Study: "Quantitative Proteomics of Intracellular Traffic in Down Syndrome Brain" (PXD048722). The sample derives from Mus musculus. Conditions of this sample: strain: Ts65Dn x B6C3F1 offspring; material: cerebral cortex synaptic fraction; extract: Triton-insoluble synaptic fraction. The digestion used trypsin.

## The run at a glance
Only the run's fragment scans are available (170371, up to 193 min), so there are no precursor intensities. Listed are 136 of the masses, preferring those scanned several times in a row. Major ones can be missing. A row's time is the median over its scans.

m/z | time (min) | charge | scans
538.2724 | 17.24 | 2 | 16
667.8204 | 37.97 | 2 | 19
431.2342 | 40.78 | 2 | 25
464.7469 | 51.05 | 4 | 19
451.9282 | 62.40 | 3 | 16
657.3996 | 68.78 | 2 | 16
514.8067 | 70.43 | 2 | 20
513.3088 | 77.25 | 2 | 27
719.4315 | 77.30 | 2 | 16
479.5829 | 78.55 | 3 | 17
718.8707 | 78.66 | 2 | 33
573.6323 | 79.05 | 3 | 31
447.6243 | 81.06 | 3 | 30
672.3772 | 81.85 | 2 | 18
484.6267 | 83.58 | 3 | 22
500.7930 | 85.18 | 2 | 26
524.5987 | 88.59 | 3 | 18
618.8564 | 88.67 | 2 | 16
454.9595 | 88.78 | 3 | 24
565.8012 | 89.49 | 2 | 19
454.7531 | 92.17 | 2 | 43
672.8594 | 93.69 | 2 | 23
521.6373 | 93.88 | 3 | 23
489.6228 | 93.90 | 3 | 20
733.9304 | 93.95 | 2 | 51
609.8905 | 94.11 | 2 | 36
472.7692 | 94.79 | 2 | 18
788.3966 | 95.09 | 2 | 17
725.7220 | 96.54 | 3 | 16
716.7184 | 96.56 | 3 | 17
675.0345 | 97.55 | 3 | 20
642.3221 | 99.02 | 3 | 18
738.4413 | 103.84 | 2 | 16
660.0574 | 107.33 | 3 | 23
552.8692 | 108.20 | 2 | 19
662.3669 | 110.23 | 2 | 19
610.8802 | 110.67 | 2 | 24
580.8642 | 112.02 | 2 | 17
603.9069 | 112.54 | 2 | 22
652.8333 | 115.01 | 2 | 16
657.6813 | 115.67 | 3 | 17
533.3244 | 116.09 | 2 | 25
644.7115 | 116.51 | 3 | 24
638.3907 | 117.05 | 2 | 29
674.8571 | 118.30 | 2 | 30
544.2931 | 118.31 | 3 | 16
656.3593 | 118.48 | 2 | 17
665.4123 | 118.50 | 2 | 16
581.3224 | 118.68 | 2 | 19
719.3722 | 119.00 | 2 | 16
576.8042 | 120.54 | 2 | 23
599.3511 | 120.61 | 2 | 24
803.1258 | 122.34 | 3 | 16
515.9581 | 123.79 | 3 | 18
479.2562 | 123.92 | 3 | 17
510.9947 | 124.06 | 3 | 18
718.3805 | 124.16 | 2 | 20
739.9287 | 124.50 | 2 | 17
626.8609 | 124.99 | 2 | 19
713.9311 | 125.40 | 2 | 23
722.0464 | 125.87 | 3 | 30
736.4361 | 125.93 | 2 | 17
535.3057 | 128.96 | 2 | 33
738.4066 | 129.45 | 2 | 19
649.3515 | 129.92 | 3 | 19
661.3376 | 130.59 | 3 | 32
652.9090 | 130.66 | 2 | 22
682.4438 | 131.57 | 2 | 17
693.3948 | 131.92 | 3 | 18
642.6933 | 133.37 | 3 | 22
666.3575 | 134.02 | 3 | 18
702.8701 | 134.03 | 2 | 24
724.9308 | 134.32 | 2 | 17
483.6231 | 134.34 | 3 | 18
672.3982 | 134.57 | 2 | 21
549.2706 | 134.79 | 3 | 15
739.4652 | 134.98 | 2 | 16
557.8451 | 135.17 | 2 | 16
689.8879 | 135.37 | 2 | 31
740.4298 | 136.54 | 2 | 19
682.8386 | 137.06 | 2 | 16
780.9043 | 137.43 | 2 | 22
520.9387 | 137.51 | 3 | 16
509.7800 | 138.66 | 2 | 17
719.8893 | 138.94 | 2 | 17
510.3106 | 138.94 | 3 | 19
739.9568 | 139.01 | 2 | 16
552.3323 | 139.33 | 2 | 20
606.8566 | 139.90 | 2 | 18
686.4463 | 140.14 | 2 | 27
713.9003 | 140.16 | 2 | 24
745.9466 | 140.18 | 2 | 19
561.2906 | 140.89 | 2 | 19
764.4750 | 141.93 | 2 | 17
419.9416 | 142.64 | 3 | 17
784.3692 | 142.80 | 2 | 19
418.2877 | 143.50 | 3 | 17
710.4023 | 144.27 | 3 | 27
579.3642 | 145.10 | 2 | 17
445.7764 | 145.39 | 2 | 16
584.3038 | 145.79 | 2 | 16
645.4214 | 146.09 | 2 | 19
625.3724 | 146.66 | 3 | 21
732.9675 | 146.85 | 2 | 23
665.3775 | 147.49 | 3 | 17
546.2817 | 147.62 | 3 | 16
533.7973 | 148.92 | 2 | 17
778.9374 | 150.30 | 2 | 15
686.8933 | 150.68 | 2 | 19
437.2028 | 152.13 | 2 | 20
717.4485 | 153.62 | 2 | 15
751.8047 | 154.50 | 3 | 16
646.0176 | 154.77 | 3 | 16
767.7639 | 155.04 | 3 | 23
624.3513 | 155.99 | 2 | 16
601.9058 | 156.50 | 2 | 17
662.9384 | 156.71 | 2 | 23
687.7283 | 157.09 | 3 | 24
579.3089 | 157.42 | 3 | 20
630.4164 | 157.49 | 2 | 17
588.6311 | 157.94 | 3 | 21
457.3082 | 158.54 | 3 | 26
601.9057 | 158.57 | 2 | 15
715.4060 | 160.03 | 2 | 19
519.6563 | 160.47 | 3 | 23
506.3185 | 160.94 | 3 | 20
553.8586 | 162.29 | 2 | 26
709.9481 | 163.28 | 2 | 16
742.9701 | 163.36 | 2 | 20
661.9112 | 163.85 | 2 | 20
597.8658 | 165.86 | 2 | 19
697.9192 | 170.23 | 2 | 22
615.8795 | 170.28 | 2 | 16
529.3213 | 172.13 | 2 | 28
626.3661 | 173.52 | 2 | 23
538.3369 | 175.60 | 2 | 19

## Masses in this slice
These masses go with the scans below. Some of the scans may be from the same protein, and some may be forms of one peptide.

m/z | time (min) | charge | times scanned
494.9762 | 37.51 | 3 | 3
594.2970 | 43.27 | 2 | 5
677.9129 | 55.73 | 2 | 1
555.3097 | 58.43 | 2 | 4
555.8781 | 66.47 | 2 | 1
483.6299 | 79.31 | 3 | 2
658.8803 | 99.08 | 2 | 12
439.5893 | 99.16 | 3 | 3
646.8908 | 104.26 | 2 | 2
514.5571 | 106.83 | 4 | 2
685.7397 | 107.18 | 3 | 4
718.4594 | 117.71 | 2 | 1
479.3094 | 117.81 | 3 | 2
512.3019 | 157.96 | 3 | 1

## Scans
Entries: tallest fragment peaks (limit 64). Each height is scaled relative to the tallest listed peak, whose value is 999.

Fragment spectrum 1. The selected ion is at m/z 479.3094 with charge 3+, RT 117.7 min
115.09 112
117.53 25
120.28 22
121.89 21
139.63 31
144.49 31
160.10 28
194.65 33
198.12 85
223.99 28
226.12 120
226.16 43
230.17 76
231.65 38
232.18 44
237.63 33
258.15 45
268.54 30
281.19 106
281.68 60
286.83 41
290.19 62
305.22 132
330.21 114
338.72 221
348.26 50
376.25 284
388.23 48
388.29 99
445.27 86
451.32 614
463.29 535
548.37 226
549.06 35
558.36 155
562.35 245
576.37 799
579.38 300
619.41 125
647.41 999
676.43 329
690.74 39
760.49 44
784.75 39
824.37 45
Explained peaks: 198.12 internal PQ-CO, 226.12 internal PQ, 226.16 y1++, 281.68 y2-NH3++, 290.19 y2++, 305.22 cleaved tag, 330.21 y3-NH3++, 338.72 y3++, 348.26 a1, 376.25 b1, 445.27 b2-H2O, 451.32 y1, 463.29 b2, 548.37 a3, 558.36 b3-H2O, 562.35 y2-NH3, 576.37 b3, 579.38 y2, 619.41 a4, 647.41 b4, 676.43 y3, 760.49 b5
Putative peptide: [TMTpro]-ASLALPQK[TMTpro] (99%)
From: Treacle protein (Tcof1, O08784)

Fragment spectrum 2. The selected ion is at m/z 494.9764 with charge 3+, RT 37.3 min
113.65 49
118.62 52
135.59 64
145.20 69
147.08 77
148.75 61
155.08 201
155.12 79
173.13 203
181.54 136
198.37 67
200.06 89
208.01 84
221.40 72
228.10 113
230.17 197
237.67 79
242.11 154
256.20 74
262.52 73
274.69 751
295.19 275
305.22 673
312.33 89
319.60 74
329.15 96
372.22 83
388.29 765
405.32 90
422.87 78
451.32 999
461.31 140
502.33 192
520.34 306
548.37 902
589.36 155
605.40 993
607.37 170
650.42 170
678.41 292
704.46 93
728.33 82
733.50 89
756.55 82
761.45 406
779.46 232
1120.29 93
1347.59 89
Explained peaks: 155.08 internal GP, 274.69 y2++, 295.19 b3-H2O++, 305.22 cleaved tag, 405.32 a1, 451.32 y1, 502.33 b2-H2O, 520.34 b2, 548.37 y2, 589.36 b3-H2O, 605.40 y3, 607.37 b3, 650.42 a4, 678.41 b4, 704.46 y4, 761.45 b5-H2O, 779.46 b5
Putative peptide: K[TMTpro]SSATVGPK[TMTpro] (95%)
From: Histone H2AX (H2ax, P27661)

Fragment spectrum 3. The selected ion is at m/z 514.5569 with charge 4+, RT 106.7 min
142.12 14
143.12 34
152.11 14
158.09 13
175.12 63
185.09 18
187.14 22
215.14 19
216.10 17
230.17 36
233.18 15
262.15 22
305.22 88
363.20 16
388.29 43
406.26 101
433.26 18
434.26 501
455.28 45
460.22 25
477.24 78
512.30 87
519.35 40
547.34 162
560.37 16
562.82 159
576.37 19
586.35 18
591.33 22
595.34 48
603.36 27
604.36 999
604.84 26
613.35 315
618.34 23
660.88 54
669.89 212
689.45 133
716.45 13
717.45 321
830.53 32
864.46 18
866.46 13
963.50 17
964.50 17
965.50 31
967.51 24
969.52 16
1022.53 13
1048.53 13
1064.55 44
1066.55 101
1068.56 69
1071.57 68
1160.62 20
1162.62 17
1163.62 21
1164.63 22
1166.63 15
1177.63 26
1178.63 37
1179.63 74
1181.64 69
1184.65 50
Explained peaks: 158.09 y1-NH3, 175.12 y1, 187.14 internal LT-CO, 215.14 internal LT, 216.10 internal TN, 262.15 y2, 305.22 cleaved tag, 363.20 y3, 406.26 a1, 434.26 b1, 455.28 y5++, 460.22 y4-NH3, 477.24 y4, 512.30 y6++, 519.35 a2, 547.34 b2, 562.82 y7++, 576.37 a3, 586.35 b3-H2O, 604.36 b3, 604.84 y8-NH3++, 613.35 y8++, 660.88 y9-H2O++, 669.89 y9++, 689.45 a4, 717.45 b4, 830.53 b5
Putative peptide: [TMTpro]-EIGILTTNK[TMTpro]NTSR (99%)
From: Abl interactor 1 (Abi1, Q8CBW3) (or a close relative)

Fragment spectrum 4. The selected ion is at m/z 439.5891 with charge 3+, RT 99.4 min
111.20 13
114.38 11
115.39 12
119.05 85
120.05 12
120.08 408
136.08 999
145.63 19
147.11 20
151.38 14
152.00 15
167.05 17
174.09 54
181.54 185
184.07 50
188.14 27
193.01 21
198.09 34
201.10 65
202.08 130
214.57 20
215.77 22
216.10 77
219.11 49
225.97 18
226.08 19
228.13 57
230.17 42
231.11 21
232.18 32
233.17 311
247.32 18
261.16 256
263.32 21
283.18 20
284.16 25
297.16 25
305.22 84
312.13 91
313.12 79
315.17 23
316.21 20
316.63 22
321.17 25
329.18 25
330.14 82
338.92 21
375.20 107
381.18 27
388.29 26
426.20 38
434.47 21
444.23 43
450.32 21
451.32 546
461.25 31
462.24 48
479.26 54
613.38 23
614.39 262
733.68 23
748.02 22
Explained peaks: 120.08 imm F, 136.08 imm Y, 174.09 internal NS-CO, 184.07 internal NS-H2O, 198.09 internal SQ-H2O, 202.08 internal NS, 216.10 internal SQ, 228.13 internal LN, 233.17 a2, 261.16 b2, 297.16 internal LNS-H2O, 305.22 cleaved tag, 312.13 internal NSQ-H2O, 315.17 internal LNS, 329.18 internal SQI, 330.14 internal NSQ, 375.20 b3, 444.23 b4-H2O, 451.32 y1, 462.24 b4, 614.39 y2
Putative peptide: FLNSQIYK[TMTpro] (98%)
From: Regulator of G-protein signaling 17 (Rgs17, Q9QZB0)

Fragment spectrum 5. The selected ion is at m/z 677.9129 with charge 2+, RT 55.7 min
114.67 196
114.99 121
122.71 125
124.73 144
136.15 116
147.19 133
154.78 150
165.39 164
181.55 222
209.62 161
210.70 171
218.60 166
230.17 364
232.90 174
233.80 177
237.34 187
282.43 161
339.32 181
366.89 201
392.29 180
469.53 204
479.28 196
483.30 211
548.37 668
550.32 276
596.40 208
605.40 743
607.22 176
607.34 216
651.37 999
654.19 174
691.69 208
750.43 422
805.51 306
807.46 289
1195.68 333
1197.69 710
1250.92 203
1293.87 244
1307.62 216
Against scan 2, this peptide measures about 128.10 Da lighter. The peaks in common include scan 2's y2 and y3. Shifted by that mass: that scan's b3 to 479.28 (b2 here), b4 to 550.32 (b3 here), b5 to 651.37 (b4 here).
Explained peaks: 479.28 b2, 548.37 y2, 550.32 b3, 605.40 y3, 651.37 b4, 750.43 b5, 805.51 y5, 807.46 b6
Putative peptide: [TMTpro]-SSATVGPK[TMTpro] (98%)
From: Histone H2AX (H2ax, P27661)

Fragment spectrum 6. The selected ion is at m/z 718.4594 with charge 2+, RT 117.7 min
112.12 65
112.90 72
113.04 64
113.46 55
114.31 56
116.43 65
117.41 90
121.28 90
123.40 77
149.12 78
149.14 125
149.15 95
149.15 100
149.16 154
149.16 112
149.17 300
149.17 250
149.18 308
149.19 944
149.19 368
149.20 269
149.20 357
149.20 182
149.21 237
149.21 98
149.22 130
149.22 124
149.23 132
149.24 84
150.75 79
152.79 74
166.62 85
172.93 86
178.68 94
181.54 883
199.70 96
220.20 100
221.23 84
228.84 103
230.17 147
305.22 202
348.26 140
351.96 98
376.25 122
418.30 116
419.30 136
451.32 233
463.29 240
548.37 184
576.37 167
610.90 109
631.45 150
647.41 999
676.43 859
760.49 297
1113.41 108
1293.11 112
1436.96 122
Same neutral mass as scan 1, at another charge and at about the same time. Recurring here: scan 1's b1, b2, b3, b4, b5, y1 and y3.
Explained peaks: 305.22 cleaved tag, 348.26 a1, 376.25 b1, 451.32 y1, 463.29 b2, 548.37 a3, 576.37 b3, 647.41 b4, 676.43 y3, 760.49 b5
Putative peptide: [TMTpro]-ASLALPQK[TMTpro] (98%)
From: Treacle protein (Tcof1, O08784)

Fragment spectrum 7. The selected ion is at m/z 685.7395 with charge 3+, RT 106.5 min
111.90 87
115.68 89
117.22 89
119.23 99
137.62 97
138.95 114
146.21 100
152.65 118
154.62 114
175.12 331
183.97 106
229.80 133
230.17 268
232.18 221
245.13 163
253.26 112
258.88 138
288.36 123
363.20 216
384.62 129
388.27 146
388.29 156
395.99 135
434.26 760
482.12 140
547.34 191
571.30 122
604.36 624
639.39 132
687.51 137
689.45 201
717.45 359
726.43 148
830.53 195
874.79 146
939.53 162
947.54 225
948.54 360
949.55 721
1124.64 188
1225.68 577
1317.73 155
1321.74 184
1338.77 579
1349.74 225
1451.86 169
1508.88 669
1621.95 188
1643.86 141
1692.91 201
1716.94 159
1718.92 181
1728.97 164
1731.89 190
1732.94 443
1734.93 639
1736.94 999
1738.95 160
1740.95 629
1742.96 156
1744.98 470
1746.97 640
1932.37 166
The same neutral mass as scan 3, at another charge and at about the same time. The peaks in common include that scan's b1, b2, b3, b4, b5, y1 and y3.
Explained peaks: 175.12 y1, 245.13 y2-NH3, 363.20 y3, 434.26 b1, 547.34 b2, 604.36 b3, 689.45 a4, 717.45 b4, 726.43 y10++, 830.53 b5, 1124.64 y7, 1225.68 y8, 1321.74 y9-NH3, 1338.77 y9, 1451.86 y10, 1508.88 y11
Putative peptide: [TMTpro]-EIGILTTNK[TMTpro]NTSR (99%)
From: Abl interactor 1 (Abi1, Q8CBW3) (or a close relative)

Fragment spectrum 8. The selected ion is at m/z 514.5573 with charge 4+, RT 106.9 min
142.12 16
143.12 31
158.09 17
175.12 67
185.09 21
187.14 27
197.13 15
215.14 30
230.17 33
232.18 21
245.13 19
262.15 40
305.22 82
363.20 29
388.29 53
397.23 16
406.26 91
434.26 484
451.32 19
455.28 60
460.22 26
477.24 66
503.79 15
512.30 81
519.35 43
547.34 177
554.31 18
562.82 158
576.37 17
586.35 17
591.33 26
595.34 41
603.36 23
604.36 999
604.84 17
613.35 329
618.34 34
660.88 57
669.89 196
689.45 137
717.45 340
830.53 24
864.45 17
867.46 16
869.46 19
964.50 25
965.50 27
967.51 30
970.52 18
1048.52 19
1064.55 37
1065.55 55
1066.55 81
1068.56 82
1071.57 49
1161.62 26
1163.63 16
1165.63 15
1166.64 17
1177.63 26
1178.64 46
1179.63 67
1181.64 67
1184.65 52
The same precursor as scan 3 and at about the same time. Recurring here: scan 3's y2, y3, y4, y5++, y6++, y7++, y8++ and y9++.
Explained peaks: 158.09 y1-NH3, 175.12 y1, 187.14 internal LT-CO, 197.13 internal LT-H2O, 215.14 internal LT, 245.13 y2-NH3, 262.15 y2, 305.22 cleaved tag, 363.20 y3, 406.26 a1, 434.26 b1, 455.28 y5++, 460.22 y4-NH3, 477.24 y4, 503.79 y6-NH3++, 512.30 y6++, 519.35 a2, 547.34 b2, 554.31 y7-NH3++, 562.82 y7++, 576.37 a3, 586.35 b3-H2O, 604.36 b3, 604.84 y8-NH3++, 613.35 y8++, 660.88 y9-H2O++, 669.89 y9++, 689.45 a4, 717.45 b4, 830.53 b5
Putative peptide: [TMTpro]-EIGILTTNK[TMTpro]NTSR (99%)
From: Abl interactor 1 (Abi1, Q8CBW3) (or a close relative)

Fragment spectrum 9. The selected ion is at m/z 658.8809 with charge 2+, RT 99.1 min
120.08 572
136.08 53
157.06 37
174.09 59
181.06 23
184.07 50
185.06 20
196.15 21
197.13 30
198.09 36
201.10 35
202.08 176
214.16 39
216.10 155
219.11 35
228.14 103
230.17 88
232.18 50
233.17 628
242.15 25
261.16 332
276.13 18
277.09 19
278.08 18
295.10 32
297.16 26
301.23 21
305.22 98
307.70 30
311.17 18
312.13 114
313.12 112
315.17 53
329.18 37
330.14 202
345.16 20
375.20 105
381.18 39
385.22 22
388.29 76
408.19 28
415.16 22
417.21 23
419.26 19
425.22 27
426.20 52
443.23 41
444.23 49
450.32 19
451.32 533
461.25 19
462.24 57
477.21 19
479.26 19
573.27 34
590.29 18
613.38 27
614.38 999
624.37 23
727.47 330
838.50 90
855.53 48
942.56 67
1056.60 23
The same neutral mass as scan 4, at another charge and at about the same time. The peaks in common include that scan's b2, b3, b4, y1 and y2.
Explained peaks: 120.08 imm F, 136.08 imm Y, 174.09 internal NS-CO, 184.07 internal NS-H2O, 198.09 internal SQ-H2O, 202.08 internal NS, 214.16 internal QI-CO, 216.10 internal SQ, 228.14 internal LN, 233.17 a2, 242.15 internal QI, 261.16 b2, 297.16 internal LNS-H2O, 305.22 cleaved tag, 311.17 internal SQI-H2O, 312.13 internal NSQ-H2O, 315.17 internal LNS, 329.18 internal SQI, 330.14 internal NSQ, 375.20 b3, 443.23 internal LNSQ, 444.23 b4-H2O, 451.32 y1, 462.24 b4, 573.27 b5-NH3, 590.29 b5, 614.38 y2, 727.47 y3, 838.50 y4-NH3, 855.53 y4, 942.56 y5, 1056.60 y6
Putative peptide: FLNSQIYK[TMTpro] (99%)
From: Regulator of G-protein signaling 17 (Rgs17, Q9QZB0)

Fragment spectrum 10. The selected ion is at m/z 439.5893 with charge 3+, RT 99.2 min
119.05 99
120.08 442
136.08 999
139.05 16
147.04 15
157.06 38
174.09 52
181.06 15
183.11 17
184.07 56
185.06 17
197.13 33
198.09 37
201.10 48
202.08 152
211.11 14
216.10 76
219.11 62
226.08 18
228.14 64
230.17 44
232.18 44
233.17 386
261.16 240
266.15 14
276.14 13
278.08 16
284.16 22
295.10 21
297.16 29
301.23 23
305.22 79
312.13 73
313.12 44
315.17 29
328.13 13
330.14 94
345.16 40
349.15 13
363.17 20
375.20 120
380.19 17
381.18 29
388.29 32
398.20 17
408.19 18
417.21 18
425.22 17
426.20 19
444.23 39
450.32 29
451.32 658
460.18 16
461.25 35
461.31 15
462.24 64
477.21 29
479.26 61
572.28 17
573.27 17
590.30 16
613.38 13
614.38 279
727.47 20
The same precursor as scan 4 and at about the same time. The peaks in common include that scan's b2, b3, b4, y1 and y2.
Explained peaks: 120.08 imm F, 136.08 imm Y, 174.09 internal NS-CO, 184.07 internal NS-H2O, 198.09 internal SQ-H2O, 202.08 internal NS, 216.10 internal SQ, 228.14 internal LN, 233.17 a2, 261.16 b2, 297.16 internal LNS-H2O, 305.22 cleaved tag, 312.13 internal NSQ-H2O, 315.17 internal LNS, 330.14 internal NSQ, 375.20 b3, 444.23 b4-H2O, 451.32 y1, 462.24 b4, 572.28 b5-H2O, 573.27 b5-NH3, 590.30 b5, 614.38 y2, 727.47 y3
Putative peptide: FLNSQIYK[TMTpro] (99%)
From: Regulator of G-protein signaling 17 (Rgs17, Q9QZB0)

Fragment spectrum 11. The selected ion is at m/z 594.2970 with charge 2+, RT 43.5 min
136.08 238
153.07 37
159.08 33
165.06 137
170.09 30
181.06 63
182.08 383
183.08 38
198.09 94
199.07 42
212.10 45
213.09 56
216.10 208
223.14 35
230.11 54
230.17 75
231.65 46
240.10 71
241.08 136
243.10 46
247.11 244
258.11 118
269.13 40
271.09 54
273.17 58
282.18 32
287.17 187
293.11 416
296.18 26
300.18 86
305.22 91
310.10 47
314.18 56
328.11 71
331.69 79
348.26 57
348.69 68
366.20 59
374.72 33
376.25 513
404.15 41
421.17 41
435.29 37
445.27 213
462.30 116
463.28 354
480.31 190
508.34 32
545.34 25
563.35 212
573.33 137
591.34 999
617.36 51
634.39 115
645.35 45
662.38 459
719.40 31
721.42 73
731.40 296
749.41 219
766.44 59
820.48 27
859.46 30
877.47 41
Explained peaks: 136.08 imm Y, 159.08 internal AS, 182.08 y1, 198.09 internal SQ-H2O, 216.10 internal SQ, 230.11 internal QE-CO, 240.10 internal QE-H2O, 258.11 internal QE, 293.11 y2-H2O, 305.22 cleaved tag, 348.26 a1, 376.25 b1, 421.17 y3-H2O, 435.29 a2, 445.27 b2-H2O, 463.28 b2, 563.35 a3, 573.33 b3-H2O, 591.34 b3, 634.39 a4, 645.35 b4-NH3, 662.38 b4, 721.42 a5, 731.40 b5-H2O, 749.41 b5, 859.46 b6-H2O, 877.47 b6
Putative peptide: [TMTpro]-ASQASQEY (99%)
From: Histone H2AX (H2ax, P27661)

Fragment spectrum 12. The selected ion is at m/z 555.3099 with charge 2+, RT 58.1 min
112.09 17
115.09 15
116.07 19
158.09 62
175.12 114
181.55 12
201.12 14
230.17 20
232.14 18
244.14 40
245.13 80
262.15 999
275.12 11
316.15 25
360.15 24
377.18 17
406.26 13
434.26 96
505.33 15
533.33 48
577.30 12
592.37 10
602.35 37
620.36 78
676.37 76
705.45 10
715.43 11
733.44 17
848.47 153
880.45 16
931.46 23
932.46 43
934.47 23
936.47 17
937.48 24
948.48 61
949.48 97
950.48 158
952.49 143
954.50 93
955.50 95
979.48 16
Explained peaks: 112.09 imm R-NH3, 158.09 y1-NH3, 175.12 y1, 201.12 internal SL, 244.14 y2-H2O, 245.13 y2-NH3, 262.15 y2, 316.15 internal SLD, 360.15 y3-NH3, 377.18 y3, 406.26 a1, 434.26 b1, 505.33 a2, 533.33 b2, 577.30 y5, 592.37 a3, 602.35 b3-H2O, 620.36 b3, 676.37 y6, 705.45 a4, 715.43 b4-H2O, 733.44 b4, 848.47 b5
Putative peptide: [TMTpro]-EVSLDSR (99%)
From: Regulator of G-protein signaling 17 (Rgs17, Q9QZB0) (or a close relative)

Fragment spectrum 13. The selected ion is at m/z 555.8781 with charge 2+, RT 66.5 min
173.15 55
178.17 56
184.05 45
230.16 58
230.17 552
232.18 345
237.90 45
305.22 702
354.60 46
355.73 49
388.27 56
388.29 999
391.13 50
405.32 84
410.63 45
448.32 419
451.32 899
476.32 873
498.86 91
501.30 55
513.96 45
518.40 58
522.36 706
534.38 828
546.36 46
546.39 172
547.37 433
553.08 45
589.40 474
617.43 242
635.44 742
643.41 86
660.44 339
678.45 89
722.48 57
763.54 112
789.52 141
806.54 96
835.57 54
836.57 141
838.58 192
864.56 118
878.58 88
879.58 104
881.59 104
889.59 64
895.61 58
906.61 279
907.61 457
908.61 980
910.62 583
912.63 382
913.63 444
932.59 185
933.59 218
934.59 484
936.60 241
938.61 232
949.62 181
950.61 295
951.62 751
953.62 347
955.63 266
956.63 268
Explained peaks: none made
Putative peptide: no reliable match

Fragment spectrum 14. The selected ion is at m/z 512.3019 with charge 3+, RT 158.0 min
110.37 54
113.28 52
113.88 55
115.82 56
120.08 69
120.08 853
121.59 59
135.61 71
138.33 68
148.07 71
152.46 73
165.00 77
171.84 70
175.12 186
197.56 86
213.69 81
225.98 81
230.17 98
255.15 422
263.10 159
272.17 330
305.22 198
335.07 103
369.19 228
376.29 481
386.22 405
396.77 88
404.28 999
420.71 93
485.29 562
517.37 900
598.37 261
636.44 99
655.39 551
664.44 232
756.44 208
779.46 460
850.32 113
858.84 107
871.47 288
Explained peaks: 120.08 imm F, 175.12 y1, 255.15 y2-NH3, 263.10 internal FD, 272.17 y2, 305.22 cleaved tag, 369.19 y3-NH3, 376.29 a1, 386.22 y3, 404.28 b1, 485.29 y4, 517.37 b2, 598.37 y5, 636.44 a3, 655.39 y6, 664.44 b3, 756.44 y7, 779.46 b4, 871.47 y8
Putative peptide: [TMTpro]-VLFDTGLVNPR (99%)
From: Nidogen-1 (Nid1, P10493)

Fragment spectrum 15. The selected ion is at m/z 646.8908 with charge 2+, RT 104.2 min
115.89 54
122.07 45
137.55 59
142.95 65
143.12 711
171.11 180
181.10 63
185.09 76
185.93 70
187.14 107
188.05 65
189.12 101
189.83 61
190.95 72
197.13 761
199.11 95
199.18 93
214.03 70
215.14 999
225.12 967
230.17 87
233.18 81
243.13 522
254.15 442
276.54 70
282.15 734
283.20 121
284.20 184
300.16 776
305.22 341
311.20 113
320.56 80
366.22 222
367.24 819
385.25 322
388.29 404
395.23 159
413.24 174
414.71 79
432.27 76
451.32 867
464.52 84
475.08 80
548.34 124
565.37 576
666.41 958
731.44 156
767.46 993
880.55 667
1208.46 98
Explained peaks: 143.12 internal IG-CO, 171.11 internal IG, 215.14 a2, 225.12 b2-H2O, 243.13 b2, 282.15 b3-H2O, 284.20 internal IGI, 300.16 b3, 305.22 cleaved tag, 385.25 a4, 395.23 b4-H2O, 413.24 b4, 451.32 y1, 548.34 y2-NH3, 565.37 y2, 666.41 y3, 767.46 y4, 880.55 y5
Putative peptide: EIGILTTNK[TMTpro] (99%)
From: Abl interactor 1 (Abi1, Q8CBW3) (or a close relative)

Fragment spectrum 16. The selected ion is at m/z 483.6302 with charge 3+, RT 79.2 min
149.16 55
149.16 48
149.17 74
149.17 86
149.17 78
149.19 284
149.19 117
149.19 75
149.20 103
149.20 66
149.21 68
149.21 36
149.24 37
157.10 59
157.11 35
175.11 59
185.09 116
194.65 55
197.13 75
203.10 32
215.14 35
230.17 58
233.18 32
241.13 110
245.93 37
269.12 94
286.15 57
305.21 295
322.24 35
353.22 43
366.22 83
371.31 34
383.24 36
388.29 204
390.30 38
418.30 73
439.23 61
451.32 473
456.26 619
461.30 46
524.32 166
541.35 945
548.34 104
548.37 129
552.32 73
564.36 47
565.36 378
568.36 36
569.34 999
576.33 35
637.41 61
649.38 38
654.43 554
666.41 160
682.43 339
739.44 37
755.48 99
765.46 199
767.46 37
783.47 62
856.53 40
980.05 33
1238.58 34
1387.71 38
Relative to scan 15, this peptide measures about 156.10 Da heavier. The peaks in common include that scan's y1, y2, y3 and y4. Moved by the same mass: scan 15's b3 to 456.26 (b4 here), b4 to 569.34 (b5 here).
Explained peaks: 175.11 internal TT-CO, 185.09 internal TT-H2O, 197.13 internal LT-H2O, 203.10 internal TT, 215.14 internal LT, 269.12 b2-NH3, 286.15 b2, 305.21 cleaved tag, 383.24 b7-H2O++, 439.23 b4-NH3, 451.32 y1, 456.26 b4, 541.35 a5, 548.34 y2-NH3, 552.32 b5-NH3, 565.36 y2, 569.34 b5, 649.38 y3-NH3, 654.43 a6, 666.41 y3, 682.43 b6, 755.48 a7, 765.46 b7-H2O, 767.46 y4, 783.47 b7
Putative peptide: REIGILTTNK[TMTpro] (99%)
From: Abl interactor 1 (Abi1, Q8CBW3) (or a close relative)

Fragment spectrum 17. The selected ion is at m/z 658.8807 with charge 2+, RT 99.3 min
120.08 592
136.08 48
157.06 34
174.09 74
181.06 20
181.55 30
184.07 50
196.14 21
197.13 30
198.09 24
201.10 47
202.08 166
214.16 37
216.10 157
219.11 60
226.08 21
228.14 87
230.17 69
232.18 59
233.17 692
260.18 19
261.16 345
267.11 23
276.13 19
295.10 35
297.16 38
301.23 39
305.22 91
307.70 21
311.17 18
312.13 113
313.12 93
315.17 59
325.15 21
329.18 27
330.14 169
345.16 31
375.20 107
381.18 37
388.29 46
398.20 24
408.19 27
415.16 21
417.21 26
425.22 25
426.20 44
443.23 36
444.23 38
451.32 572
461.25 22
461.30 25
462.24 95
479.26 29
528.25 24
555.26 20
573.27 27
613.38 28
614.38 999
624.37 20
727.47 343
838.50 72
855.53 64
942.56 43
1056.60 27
Same precursor as scan 9 and at about the same time. The peaks in common include that scan's b3, b4, y1, y2, y3, y4, y5 and y6.
Explained peaks: 120.08 imm F, 136.08 imm Y, 174.09 internal NS-CO, 184.07 internal NS-H2O, 198.09 internal SQ-H2O, 202.08 internal NS, 216.10 internal SQ, 228.14 internal LN, 233.17 a2, 261.16 b2, 297.16 internal LNS-H2O, 305.22 cleaved tag, 311.17 internal SQI-H2O, 312.13 internal NSQ-H2O, 315.17 internal LNS, 329.18 internal SQI, 330.14 internal NSQ, 375.20 b3, 443.23 internal LNSQ, 444.23 b4-H2O, 451.32 y1, 462.24 b4, 573.27 b5-NH3, 614.38 y2, 727.47 y3, 838.50 y4-NH3, 855.53 y4, 942.56 y5, 1056.60 y6
Putative peptide: FLNSQIYK[TMTpro] (99%)
From: Regulator of G-protein signaling 17 (Rgs17, Q9QZB0)

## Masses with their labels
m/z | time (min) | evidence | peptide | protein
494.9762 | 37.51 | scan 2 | K[TMTpro]SSATVGPK[TMTpro] | H2ax
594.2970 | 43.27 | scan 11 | [TMTpro]-ASQASQEY | H2ax
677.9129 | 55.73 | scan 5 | [TMTpro]-SSATVGPK[TMTpro] | H2ax
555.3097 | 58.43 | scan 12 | [TMTpro]-EVSLDSR | Rgs17 (or a close relative)
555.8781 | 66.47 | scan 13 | not assigned | -
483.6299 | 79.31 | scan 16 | REIGILTTNK[TMTpro] | Abi1 (or a close relative)
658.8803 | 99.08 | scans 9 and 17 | FLNSQIYK[TMTpro] | Rgs17
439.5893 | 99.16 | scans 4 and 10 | FLNSQIYK[TMTpro] | Rgs17
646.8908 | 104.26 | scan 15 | EIGILTTNK[TMTpro] | Abi1 (or a close relative)
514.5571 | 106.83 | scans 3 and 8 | [TMTpro]-EIGILTTNK[TMTpro]NTSR | Abi1 (or a close relative)
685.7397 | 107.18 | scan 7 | [TMTpro]-EIGILTTNK[TMTpro]NTSR | Abi1 (or a close relative)
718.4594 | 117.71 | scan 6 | [TMTpro]-ASLALPQK[TMTpro] | Tcof1
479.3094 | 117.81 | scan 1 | [TMTpro]-ASLALPQK[TMTpro] | Tcof1
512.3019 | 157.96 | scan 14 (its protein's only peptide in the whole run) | [TMTpro]-VLFDTGLVNPR | Nid1 (rests on one peptide)

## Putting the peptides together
- Scans 2, 5 and 11: 3 peptides of Histone H2AX (H2ax, P27661). These scans cover residues 120-128 and 136-143 of its 143 residues.
- Scans 3, 7, 8, 15 and 16: 3 peptides of Abl interactor 1 (Abi1, Q8CBW3). These scans cover residues 107-120 of its 481 residues. Each could also come from a close relative.
- Scans 4, 9, 10, 12 and 17: 2 peptides of Regulator of G-protein signaling 17 (Rgs17, Q9QZB0). These scans cover residues 148-154 and 190-197 of its 210 residues. 1 of the peptides could also come from a close relative.